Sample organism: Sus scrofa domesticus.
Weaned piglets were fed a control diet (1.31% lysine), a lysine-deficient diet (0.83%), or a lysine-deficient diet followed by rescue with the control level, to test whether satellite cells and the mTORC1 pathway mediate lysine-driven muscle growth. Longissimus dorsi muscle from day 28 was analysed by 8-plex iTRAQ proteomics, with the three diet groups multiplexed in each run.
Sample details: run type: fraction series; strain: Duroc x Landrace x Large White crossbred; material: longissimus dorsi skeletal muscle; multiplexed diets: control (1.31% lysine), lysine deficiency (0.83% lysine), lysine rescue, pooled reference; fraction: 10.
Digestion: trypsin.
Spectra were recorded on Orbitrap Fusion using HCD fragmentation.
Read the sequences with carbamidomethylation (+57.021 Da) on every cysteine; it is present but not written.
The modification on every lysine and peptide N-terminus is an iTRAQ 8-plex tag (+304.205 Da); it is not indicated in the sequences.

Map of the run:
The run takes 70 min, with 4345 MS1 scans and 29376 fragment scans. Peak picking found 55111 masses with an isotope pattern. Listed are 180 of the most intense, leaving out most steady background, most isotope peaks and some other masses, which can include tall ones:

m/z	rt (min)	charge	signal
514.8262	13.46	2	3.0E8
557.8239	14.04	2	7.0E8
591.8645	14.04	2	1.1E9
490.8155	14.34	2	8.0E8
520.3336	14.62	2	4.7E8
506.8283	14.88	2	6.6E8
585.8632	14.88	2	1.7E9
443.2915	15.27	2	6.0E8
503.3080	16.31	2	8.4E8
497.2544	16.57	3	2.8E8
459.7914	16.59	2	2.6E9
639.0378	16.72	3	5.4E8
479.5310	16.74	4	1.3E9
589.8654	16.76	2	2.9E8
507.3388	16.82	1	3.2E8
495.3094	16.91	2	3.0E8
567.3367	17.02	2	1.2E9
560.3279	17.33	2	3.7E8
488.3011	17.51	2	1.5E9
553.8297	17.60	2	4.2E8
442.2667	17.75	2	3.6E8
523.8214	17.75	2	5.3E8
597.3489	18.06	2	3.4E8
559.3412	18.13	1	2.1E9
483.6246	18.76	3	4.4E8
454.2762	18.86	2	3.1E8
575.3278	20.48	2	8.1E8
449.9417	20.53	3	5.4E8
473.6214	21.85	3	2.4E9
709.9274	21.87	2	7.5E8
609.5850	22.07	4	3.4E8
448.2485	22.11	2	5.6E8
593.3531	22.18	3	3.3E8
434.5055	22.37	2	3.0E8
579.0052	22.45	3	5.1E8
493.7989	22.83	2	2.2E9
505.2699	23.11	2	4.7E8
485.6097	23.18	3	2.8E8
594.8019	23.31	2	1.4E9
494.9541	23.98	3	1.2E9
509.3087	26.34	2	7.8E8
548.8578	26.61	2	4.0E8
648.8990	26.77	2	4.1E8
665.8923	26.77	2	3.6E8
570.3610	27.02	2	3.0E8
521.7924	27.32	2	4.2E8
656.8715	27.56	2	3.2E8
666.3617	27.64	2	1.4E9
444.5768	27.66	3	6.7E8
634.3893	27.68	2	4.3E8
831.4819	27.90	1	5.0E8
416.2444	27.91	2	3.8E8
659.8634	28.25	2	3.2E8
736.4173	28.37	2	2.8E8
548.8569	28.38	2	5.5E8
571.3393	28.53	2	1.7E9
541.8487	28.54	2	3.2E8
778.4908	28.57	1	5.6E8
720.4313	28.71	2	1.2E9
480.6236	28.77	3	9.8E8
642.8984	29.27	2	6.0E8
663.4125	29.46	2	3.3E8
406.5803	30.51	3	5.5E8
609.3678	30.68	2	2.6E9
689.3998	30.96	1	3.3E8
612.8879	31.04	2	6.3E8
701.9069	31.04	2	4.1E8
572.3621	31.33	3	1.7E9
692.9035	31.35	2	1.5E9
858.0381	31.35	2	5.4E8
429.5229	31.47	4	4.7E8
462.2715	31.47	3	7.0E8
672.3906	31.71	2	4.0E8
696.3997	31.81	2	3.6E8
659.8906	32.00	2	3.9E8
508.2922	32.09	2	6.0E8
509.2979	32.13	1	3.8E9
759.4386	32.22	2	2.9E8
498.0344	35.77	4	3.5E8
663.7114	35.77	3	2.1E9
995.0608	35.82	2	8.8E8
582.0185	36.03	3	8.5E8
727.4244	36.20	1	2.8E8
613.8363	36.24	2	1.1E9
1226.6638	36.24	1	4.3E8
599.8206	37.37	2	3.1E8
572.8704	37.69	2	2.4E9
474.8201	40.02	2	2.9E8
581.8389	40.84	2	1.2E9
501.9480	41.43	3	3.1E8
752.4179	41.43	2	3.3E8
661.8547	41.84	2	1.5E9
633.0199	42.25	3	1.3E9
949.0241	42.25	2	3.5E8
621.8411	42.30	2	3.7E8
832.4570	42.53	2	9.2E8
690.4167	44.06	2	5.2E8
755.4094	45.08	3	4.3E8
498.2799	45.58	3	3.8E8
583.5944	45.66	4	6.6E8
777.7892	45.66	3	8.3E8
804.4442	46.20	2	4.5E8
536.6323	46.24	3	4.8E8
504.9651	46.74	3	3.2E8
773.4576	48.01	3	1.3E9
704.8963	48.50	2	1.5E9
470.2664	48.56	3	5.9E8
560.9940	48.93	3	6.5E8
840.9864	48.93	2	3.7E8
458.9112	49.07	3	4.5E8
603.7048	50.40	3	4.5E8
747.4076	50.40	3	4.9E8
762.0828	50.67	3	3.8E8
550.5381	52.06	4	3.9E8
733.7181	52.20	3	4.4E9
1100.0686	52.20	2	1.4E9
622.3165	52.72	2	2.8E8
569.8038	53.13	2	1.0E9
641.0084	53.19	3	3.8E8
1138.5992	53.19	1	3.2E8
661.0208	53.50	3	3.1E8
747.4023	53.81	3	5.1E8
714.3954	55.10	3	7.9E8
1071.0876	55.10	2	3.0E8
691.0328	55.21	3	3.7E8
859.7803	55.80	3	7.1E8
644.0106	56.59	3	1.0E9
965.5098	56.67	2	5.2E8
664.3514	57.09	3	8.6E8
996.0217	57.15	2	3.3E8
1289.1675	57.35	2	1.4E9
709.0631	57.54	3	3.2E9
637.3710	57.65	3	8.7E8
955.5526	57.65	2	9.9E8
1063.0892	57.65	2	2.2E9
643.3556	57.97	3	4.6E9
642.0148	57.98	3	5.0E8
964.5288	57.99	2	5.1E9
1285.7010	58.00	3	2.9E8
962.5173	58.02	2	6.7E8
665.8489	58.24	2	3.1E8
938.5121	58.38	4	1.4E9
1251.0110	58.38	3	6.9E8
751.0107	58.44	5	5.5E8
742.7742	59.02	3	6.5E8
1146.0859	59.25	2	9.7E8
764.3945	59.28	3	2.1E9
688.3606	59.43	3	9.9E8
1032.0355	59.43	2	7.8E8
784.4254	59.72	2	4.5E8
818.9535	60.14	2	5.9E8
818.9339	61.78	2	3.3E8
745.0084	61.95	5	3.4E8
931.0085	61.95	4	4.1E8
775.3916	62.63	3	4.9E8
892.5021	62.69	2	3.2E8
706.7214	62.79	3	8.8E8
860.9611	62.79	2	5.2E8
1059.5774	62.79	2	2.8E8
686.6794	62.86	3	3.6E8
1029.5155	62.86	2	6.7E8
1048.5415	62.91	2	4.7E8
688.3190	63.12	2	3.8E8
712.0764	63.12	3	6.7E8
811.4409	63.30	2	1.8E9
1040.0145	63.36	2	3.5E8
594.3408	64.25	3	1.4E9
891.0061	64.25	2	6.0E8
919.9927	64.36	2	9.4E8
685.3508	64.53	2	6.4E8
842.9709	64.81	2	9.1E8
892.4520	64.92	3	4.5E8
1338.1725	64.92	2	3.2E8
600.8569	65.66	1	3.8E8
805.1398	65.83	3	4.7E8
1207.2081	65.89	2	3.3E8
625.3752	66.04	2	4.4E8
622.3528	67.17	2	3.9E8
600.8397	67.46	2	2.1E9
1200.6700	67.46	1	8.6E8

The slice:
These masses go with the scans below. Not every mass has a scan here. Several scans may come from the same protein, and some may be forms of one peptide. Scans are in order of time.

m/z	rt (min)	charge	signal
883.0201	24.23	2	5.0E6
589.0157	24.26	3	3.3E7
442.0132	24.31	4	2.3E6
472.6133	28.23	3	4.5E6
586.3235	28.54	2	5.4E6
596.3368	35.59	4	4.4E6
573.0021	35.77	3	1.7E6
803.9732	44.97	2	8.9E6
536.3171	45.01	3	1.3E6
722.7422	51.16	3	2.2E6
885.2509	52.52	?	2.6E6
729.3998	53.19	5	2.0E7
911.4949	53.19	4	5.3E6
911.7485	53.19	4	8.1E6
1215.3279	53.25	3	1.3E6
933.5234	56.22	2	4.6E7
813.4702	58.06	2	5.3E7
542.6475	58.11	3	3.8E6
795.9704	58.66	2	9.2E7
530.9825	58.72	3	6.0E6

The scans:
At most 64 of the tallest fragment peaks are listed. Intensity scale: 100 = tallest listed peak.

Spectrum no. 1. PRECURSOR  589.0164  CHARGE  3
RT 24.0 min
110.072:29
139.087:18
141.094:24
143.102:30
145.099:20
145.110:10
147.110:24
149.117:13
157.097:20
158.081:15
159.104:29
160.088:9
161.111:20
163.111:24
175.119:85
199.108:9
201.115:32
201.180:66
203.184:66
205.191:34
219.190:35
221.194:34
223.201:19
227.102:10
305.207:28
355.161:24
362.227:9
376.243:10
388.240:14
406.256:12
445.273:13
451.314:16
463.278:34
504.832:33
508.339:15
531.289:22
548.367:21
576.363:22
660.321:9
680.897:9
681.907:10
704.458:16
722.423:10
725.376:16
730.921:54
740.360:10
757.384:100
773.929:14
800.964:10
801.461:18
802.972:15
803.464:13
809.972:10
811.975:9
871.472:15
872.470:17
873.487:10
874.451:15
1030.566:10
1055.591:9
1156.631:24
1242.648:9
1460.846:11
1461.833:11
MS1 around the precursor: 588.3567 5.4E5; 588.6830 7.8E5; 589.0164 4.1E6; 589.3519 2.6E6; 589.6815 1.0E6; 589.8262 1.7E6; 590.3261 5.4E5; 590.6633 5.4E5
Likeliest peptide: TGIKPEQVER [0.99]
Identified fragments: {"y1+": 175.119, "int. PEQ": 355.161, "b1+": 406.256, "b2-H2O+": 445.273, "b2+": 463.278, "b4++": 504.832, "y4+": 531.289, "a3+": 548.367, "b3+": 576.363, "y5+": 660.321, "b7++": 681.907, "y6-NH3+": 740.360, "y6+": 757.384}

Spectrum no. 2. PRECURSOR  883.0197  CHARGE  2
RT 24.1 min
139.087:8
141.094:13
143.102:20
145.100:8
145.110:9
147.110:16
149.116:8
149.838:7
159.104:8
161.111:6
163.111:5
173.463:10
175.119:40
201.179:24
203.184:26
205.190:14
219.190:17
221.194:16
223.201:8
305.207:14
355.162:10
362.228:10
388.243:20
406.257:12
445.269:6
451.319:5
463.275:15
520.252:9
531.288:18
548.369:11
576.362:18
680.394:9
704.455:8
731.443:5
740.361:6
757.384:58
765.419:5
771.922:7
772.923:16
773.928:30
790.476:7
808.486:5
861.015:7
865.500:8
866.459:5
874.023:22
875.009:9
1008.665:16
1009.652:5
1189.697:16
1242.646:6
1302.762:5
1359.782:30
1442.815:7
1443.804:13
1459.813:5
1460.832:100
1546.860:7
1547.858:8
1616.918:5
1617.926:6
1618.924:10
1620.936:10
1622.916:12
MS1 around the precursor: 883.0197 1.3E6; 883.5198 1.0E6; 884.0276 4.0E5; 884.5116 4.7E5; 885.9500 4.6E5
Same neutral mass as scan 1, in a different charge state and at about the same time. Shared peaks include that scan's b1+, b2+, b3+, y1+, y4+ and y6+.
Likeliest peptide: TGIKPEQVER [0.99]
Identified fragments: {"y1+": 175.119, "int. PEQ": 355.162, "b1+": 406.257, "b2-H2O+": 445.269, "b2+": 463.275, "y4+": 531.288, "a3+": 548.369, "b3+": 576.362, "y9++": 680.394, "b8++": 731.443, "y6-NH3+": 740.361, "y6+": 757.384, "prec-H2O++": 874.023, "b4+": 1008.665, "y7+": 1189.697, "y8+": 1302.762, "y9+": 1359.782}

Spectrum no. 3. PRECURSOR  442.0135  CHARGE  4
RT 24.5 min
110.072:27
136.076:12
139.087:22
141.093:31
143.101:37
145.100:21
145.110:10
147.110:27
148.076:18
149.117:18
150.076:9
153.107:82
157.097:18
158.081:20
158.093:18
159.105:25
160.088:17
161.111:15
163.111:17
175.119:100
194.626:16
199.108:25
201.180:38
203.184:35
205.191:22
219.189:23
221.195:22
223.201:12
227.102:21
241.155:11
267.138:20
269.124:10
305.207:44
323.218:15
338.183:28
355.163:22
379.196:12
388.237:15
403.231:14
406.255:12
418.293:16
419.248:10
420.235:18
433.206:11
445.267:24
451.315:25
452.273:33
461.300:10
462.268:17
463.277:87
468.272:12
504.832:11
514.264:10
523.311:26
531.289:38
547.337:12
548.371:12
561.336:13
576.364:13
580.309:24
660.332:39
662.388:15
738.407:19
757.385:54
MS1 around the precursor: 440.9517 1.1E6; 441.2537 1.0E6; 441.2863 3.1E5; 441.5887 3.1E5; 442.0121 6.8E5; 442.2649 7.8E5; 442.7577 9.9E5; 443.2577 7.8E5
The same neutral mass as scan 2, in a different charge state and at about the same time. Recurring here: that scan's b2+, b3+, y1+, y4+ and y6+.
Likeliest peptide: TGIKPEQVER [0.99]
Identified fragments: {"y1-NH3+": 158.093, "y1+": 175.119, "int. PEQ": 355.163, "y6++": 379.196, "y3+": 403.231, "b2-H2O+": 445.267, "b2+": 463.277, "b4++": 504.832, "y4-NH3+": 514.264, "y4+": 531.289, "a3+": 548.371, "b3+": 576.364, "y5+": 660.332, "y6+": 757.385}

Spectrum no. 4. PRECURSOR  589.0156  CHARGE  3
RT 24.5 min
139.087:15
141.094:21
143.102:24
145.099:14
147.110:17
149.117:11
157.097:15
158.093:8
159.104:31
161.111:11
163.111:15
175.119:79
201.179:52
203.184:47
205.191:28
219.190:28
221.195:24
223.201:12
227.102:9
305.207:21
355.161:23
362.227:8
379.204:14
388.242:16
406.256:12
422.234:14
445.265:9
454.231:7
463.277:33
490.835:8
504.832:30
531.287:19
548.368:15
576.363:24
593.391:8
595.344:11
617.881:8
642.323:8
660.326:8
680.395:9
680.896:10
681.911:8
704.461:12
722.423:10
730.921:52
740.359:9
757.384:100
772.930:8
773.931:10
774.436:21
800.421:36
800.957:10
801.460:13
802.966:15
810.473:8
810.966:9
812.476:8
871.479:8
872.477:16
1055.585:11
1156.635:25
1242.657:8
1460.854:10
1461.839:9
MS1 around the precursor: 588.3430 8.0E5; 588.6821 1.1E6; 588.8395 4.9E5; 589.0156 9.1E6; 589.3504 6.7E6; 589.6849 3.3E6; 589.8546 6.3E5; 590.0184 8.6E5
Same neutral mass as scan 3, in a different charge state and at about the same time. The peaks in common include scan 3's b2+, b3+, b4++, y1+, y4+, y5+ and y6+.
Likeliest peptide: TGIKPEQVER [0.99]
Identified fragments: {"y1-NH3+": 158.093, "y1+": 175.119, "int. PEQ": 355.161, "b1+": 406.256, "b2-H2O+": 445.265, "int. PEQV": 454.231, "b2+": 463.277, "b4++": 504.832, "y4+": 531.287, "a3+": 548.368, "b3+": 576.363, "y7++": 595.344, "b6++": 617.881, "y5-H2O+": 642.323, "y5+": 660.326, "y9++": 680.395, "y9++ iso1": 680.896, "b7++": 681.911, "y6-NH3+": 740.359, "y6+": 757.384}

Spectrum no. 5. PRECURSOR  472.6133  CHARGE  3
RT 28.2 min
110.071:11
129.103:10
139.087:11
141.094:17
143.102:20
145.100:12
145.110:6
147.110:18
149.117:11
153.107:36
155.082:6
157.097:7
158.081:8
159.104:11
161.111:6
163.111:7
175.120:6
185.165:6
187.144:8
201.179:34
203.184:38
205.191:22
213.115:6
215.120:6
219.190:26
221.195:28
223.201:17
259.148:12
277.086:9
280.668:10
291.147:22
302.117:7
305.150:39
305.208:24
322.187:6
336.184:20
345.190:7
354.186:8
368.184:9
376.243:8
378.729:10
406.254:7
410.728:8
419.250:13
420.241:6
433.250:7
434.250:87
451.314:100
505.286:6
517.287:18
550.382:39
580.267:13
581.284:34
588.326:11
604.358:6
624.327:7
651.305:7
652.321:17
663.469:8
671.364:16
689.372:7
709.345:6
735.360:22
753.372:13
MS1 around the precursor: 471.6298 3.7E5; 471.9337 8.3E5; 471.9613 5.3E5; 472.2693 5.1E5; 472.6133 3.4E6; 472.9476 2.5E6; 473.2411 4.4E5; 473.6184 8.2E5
Likeliest peptide: EM(ox)ATLVK [0.99]
Identified fragments: {"intact tag": 305.208, "a1+": 406.254, "b1+": 434.250, "y1+": 451.314, "b2-CH4SO+": 517.287, "y2+": 550.382, "b2+": 581.284, "b3-CH4SO+": 588.326, "a3+": 624.327, "b3+": 652.321, "y3+": 663.469, "b4-CH4SO+": 689.372, "b4-H2O+": 735.360, "b4+": 753.372}

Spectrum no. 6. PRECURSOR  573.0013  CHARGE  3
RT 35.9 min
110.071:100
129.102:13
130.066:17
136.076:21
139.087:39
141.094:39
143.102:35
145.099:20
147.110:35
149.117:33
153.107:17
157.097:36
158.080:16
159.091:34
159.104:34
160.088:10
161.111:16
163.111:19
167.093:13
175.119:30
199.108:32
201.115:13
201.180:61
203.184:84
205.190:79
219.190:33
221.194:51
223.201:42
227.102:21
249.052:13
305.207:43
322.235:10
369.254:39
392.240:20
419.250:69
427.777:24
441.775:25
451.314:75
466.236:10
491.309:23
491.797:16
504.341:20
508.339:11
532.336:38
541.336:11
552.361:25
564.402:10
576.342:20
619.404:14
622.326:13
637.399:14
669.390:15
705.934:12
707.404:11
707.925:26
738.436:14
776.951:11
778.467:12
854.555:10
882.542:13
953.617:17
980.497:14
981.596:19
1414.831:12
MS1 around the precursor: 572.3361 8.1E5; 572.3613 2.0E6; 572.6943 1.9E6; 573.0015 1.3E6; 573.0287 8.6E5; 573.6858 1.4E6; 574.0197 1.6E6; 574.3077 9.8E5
Likeliest peptide: KMNLGVGAYR [0.90]
Identified fragments: {"Imm-Y": 136.076, "y1+": 175.119, "intact tag": 305.207, "b1++": 369.254, "y4+": 466.236, "b3++": 491.797, "y6+": 622.326, "y9+": 980.497}

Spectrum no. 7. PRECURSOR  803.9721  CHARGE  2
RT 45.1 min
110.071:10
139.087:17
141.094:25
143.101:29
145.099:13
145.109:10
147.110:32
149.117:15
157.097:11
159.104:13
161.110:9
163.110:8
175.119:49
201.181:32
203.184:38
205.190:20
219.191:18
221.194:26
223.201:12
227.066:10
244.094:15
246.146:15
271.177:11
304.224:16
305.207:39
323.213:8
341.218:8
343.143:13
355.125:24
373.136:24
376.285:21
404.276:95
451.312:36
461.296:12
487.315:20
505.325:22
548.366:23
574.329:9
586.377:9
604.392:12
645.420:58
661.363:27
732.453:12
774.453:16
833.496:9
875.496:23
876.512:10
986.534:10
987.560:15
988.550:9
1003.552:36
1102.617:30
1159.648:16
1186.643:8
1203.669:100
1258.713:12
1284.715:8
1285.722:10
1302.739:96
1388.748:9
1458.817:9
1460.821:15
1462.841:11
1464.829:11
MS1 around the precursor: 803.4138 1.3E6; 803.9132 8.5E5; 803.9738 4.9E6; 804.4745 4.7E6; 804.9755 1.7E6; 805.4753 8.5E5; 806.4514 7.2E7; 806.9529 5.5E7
Likeliest peptide: VTVQTISGTGALR [0.99]
Identified fragments: {"y1+": 175.119, "y2-NH3+": 271.177, "a1+": 376.285, "b1+": 404.276, "b2-H2O+": 487.315, "b2+": 505.325, "y6+": 574.329, "b3-H2O+": 586.377, "b3+": 604.392, "y7+": 661.363, "b4+": 732.453, "y8+": 774.453, "b5+": 833.496, "y9+": 875.496, "y10-NH3+": 986.534, "y10+": 1003.552, "y11+": 1102.617, "y12-NH3+": 1186.643, "y12+": 1203.669, "b11-NH3+": 1302.739}

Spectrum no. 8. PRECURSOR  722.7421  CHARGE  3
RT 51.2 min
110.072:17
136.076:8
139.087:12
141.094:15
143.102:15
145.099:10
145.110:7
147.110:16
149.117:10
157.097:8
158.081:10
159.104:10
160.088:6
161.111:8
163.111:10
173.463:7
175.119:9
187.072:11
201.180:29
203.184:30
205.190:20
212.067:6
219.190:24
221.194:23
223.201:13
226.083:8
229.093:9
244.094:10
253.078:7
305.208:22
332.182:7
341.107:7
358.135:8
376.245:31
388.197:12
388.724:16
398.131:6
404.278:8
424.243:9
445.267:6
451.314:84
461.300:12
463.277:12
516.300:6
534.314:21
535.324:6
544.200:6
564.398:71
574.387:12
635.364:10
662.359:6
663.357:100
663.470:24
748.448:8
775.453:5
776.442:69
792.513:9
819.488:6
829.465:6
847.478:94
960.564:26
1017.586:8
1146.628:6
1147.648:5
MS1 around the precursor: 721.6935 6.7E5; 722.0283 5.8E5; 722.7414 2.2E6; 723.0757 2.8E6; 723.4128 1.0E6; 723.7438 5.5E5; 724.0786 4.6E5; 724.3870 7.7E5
Likeliest peptide: ASAELALGENNEVLK [0.99]
Identified fragments: {"int. GE": 187.072, "int. EN-H2O": 226.083, "int. NN": 229.093, "int. EN": 244.094, "int. ENN": 358.135, "b1+": 376.245, "b2-H2O+": 445.267, "y1+": 451.314, "b2+": 463.277, "b3-H2O+": 516.300, "b3+": 534.314, "y2+": 564.398, "a4+": 635.364, "b4+": 663.357, "y3+": 663.470, "a5+": 748.448, "b5+": 776.442, "y4+": 792.513, "a6+": 819.488, "b6-H2O+": 829.465, "b6+": 847.478, "b7+": 960.564, "b8+": 1017.586, "b9+": 1146.628}

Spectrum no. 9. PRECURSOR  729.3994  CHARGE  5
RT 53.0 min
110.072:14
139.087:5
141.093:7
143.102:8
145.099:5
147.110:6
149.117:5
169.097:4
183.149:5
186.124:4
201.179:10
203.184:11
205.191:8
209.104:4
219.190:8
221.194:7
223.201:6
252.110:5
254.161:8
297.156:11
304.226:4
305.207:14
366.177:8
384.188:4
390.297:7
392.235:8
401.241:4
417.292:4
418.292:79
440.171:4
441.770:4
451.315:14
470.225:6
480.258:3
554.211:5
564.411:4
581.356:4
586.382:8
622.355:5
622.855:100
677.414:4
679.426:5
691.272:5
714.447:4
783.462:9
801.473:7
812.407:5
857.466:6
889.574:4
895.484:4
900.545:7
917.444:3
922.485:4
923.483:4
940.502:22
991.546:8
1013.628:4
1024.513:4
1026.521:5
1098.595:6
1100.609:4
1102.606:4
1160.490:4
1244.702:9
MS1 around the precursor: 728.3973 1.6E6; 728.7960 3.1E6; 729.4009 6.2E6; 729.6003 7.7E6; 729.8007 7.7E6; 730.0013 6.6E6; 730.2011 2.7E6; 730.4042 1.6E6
Likeliest peptide: IPAQSVILLHACAHNPTGVDPRPEQWK [0.90]
Identified fragments: {"Imm-H": 110.072, "int. PA": 169.097, "int. HA": 209.104, "int. HN": 252.110, "int. PR": 254.161, "int. PAQ": 297.156, "int. PAQS": 384.188, "a1+": 390.297, "b1+": 418.292, "int. HACA": 440.171, "y1+": 451.315, "int. PTGVD": 470.225, "int. PRPE": 480.258, "b3+": 586.382, "y7++": 622.855, "b4+": 714.447, "b5-H2O+": 783.462, "b5+": 801.473, "y12++": 857.466, "b6+": 900.545, "y5+": 991.546, "b7+": 1013.628, "y7+": 1244.702}

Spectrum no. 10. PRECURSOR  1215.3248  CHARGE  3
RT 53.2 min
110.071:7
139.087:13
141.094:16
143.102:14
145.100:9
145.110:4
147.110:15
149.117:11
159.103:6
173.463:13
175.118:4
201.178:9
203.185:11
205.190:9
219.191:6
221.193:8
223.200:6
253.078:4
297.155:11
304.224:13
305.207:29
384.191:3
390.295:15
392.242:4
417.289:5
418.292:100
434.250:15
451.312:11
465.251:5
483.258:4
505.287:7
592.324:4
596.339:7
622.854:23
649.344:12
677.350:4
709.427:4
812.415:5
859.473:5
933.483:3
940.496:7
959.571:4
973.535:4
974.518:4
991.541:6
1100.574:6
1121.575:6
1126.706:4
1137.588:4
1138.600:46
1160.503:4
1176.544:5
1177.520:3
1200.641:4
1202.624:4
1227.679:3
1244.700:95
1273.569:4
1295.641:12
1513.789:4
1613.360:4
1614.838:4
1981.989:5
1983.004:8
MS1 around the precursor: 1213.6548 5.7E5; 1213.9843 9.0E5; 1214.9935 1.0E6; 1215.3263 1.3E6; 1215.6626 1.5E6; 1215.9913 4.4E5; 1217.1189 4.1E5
Likeliest peptide: IPAQSVILLHACAHNPTGVDPRPEQWK selected as M+1 [0.55] / anything else [0.45]
Identified fragments: {"Imm-H": 110.071, "int. PAQ": 297.155, "a1+": 390.295, "b1+": 418.292, "y1+": 451.312, "int. PAQSVI": 596.339, "y7++": 622.854, "y5-H2O+": 973.535, "y5-NH3+": 974.518, "y5+": 991.541, "b8+": 1126.706, "y7-NH3+": 1227.679, "y7+": 1244.700, "y26++": 1613.360}

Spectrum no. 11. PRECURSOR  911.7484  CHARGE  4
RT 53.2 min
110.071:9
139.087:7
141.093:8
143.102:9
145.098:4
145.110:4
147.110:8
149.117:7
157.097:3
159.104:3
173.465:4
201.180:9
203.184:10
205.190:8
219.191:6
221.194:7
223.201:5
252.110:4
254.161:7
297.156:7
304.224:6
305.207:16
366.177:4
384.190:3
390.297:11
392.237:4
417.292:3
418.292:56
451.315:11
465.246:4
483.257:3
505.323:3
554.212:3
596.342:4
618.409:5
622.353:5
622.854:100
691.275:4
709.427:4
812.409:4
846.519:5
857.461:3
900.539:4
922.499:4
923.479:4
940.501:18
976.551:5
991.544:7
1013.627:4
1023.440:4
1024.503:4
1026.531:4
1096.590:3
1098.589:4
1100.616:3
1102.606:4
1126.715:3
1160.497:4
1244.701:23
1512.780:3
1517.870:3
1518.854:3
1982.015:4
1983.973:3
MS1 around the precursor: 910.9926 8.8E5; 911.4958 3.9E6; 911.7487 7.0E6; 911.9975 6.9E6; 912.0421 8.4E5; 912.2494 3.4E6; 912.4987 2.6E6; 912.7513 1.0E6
Likeliest peptide: IPAQSVILLHACAHNPTGVDPRPEQWK selected as M+1 [0.85] / anything else [0.15]
Identified fragments: {"Imm-H": 110.071, "int. GV": 157.097, "int. HN": 252.110, "int. PR": 254.161, "int. PAQ": 297.156, "a1+": 390.297, "b1+": 418.292, "y1+": 451.315, "int. PAQSV": 483.257, "int. PAQSVI": 596.342, "y7++": 622.854, "y12++": 857.461, "b6+": 900.539, "y5+": 991.544, "b7+": 1013.627, "b8+": 1126.715, "y7+": 1244.701}

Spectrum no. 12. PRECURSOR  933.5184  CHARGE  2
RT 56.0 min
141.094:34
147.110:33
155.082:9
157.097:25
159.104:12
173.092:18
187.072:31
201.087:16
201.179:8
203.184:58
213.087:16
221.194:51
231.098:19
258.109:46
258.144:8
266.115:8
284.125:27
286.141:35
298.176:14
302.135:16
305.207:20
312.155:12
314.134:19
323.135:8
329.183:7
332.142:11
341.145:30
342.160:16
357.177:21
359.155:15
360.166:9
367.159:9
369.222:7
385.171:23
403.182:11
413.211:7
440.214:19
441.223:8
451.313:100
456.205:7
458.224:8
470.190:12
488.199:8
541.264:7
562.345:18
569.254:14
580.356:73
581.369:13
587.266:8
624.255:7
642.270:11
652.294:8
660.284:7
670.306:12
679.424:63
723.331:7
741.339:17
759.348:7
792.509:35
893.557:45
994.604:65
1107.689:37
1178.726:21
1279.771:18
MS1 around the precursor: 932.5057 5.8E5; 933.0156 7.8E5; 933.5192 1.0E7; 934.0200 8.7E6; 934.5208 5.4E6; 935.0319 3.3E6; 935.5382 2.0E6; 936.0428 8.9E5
Likeliest peptide: none found

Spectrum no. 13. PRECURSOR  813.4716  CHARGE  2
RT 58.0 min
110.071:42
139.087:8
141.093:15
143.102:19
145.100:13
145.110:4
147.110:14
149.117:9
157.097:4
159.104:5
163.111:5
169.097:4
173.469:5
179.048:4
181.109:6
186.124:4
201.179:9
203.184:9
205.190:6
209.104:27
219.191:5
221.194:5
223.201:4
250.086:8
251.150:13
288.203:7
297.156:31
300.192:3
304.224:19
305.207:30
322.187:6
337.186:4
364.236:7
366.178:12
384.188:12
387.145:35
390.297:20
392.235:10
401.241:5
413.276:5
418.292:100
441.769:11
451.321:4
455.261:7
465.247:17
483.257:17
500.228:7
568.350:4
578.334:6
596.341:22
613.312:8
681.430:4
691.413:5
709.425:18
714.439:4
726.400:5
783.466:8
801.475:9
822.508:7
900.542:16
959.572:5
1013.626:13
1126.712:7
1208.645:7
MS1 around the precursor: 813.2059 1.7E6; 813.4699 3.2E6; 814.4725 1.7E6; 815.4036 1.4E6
Compared with scan 9, this peptide measures about 2017.03 Da lighter. The peaks in common include that scan's b1+, b4+, b5+, b6+ and b7+.
Likeliest peptide: IPAQSVILLHAC [0.99]
Identified fragments: {"Imm-H": 110.071, "y1+": 179.048, "y2+": 250.086, "int. PAQ": 297.156, "int. SVI": 300.192, "int. LHA": 322.187, "int. LLH": 364.236, "int. PAQS": 384.188, "y3+": 387.145, "a1+": 390.297, "int. SVIL": 413.276, "b1+": 418.292, "int. PAQSV": 483.257, "y4+": 500.228, "int. PAQSVI": 596.341, "y5+": 613.312, "b4+": 714.439, "y6+": 726.400, "b5-H2O+": 783.466, "b5+": 801.475, "b6+": 900.542, "b7+": 1013.626, "b8+": 1126.712, "y11+": 1208.645}

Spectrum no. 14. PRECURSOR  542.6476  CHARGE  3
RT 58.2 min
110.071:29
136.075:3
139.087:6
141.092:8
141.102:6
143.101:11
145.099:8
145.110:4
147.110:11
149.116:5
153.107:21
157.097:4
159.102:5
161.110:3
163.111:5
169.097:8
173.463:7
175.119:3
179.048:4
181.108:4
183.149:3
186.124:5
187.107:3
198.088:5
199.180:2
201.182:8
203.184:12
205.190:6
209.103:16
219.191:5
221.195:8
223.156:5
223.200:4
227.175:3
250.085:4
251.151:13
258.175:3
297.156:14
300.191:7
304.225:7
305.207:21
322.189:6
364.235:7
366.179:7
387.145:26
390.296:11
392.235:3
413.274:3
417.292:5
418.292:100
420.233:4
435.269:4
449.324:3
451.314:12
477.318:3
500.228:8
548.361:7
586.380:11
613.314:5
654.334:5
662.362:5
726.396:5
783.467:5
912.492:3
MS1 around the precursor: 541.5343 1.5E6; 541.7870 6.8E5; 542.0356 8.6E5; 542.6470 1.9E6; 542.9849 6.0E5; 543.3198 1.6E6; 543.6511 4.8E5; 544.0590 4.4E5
Same neutral mass as scan 13, in a different charge state and at about the same time. Shared peaks include scan 13's b1+, y1+, y2+, y3+, y4+, y5+ and y6+.
Likeliest peptide: IPAQSVILLHAC [0.99]
Identified fragments: {"Imm-H": 110.071, "y1+": 179.048, "y2+": 250.085, "int. PAQ": 297.156, "int. SVI": 300.191, "int. LHA": 322.189, "int. LLH": 364.235, "y3+": 387.145, "int. SVIL": 413.274, "b1+": 418.292, "int. LLHA": 435.269, "int. ILLH": 477.318, "y4+": 500.228, "b3+": 586.380, "y5+": 613.314, "y6+": 726.396, "b5-H2O+": 783.467, "y8+": 912.492}

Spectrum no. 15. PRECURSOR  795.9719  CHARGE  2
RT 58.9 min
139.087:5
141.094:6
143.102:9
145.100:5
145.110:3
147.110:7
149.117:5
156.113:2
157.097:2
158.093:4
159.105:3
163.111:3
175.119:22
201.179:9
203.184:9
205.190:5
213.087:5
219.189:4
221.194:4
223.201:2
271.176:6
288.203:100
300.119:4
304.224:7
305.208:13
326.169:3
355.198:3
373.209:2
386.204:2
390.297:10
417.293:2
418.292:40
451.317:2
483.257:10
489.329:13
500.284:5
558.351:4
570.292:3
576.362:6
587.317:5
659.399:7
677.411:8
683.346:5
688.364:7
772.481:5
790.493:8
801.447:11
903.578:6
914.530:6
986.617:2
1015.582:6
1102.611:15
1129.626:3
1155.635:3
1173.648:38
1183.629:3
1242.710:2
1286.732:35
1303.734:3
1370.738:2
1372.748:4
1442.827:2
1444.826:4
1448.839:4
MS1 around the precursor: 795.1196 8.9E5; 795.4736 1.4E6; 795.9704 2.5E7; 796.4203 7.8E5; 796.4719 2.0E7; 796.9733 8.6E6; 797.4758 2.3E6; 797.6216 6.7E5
Likeliest peptide: IASTILTSPDLR [0.99]
Identified fragments: {"y1-NH3+": 158.093, "y1+": 175.119, "int. PD": 213.087, "y2-NH3+": 271.176, "y2+": 288.203, "int. SPD": 300.119, "int. PDL": 326.169, "int. ASTI": 373.209, "y3-NH3+": 386.204, "a1+": 390.297, "b1+": 418.292, "y4-NH3+": 483.257, "b2+": 489.329, "y4+": 500.284, "b3-H2O+": 558.351, "y5-NH3+": 570.292, "b3+": 576.362, "y5+": 587.317, "b4-H2O+": 659.399, "b4+": 677.411, "y6+": 688.364, "b5-H2O+": 772.481, "b5+": 790.493, "y7+": 801.447, "b6+": 903.578, "y8+": 914.530, "b7-H2O+": 986.617, "y9+": 1015.582, "y10+": 1102.611, "y11-H2O+": 1155.635, "y11+": 1173.648, "b10+": 1303.734}

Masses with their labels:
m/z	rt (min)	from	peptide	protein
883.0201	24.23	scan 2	TGIKPEQVER	GOT2
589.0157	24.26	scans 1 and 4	TGIKPEQVER	GOT2
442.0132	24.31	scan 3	TGIKPEQVER	GOT2
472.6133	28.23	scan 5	EM(ox)ATLVK	GOT2
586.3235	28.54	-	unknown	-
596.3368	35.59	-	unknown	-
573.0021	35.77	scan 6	KMNLGVGAYR	GOT2
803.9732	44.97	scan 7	VTVQTISGTGALR	GOT2
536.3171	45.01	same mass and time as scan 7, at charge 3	VTVQTISGTGALR	GOT2
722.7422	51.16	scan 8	ASAELALGENNEVLK	GOT2
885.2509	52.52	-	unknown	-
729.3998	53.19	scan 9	IPAQSVILLHACAHNPTGVDPRPEQWK	GOT2
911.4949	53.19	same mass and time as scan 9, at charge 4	IPAQSVILLHACAHNPTGVDPRPEQWK	GOT2
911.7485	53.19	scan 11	IPAQSVILLHACAHNPTGVDPRPEQWK selected as M+1	GOT2
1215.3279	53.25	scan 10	IPAQSVILLHACAHNPTGVDPRPEQWK selected as M+1 (uncertain)	GOT2, if the peptide is right
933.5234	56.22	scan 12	unknown	-
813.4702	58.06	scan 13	IPAQSVILLHAC	GOT2
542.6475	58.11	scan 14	IPAQSVILLHAC	GOT2
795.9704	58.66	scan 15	IASTILTSPDLR	GOT2
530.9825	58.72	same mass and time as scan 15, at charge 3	IASTILTSPDLR	GOT2

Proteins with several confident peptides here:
- Scans 1, 2, 3, 4, 5, 6, 7, 8, 9, 11, 13, 14 and 15: 8 peptides of Aspartate aminotransferase, mitochondrial (GOT2, P00506). These scans cover residues 59-68, 108-122, 127-139, 201-234, 326-337 and 384-393 of its 430 residues. Scan 10 may belong here too.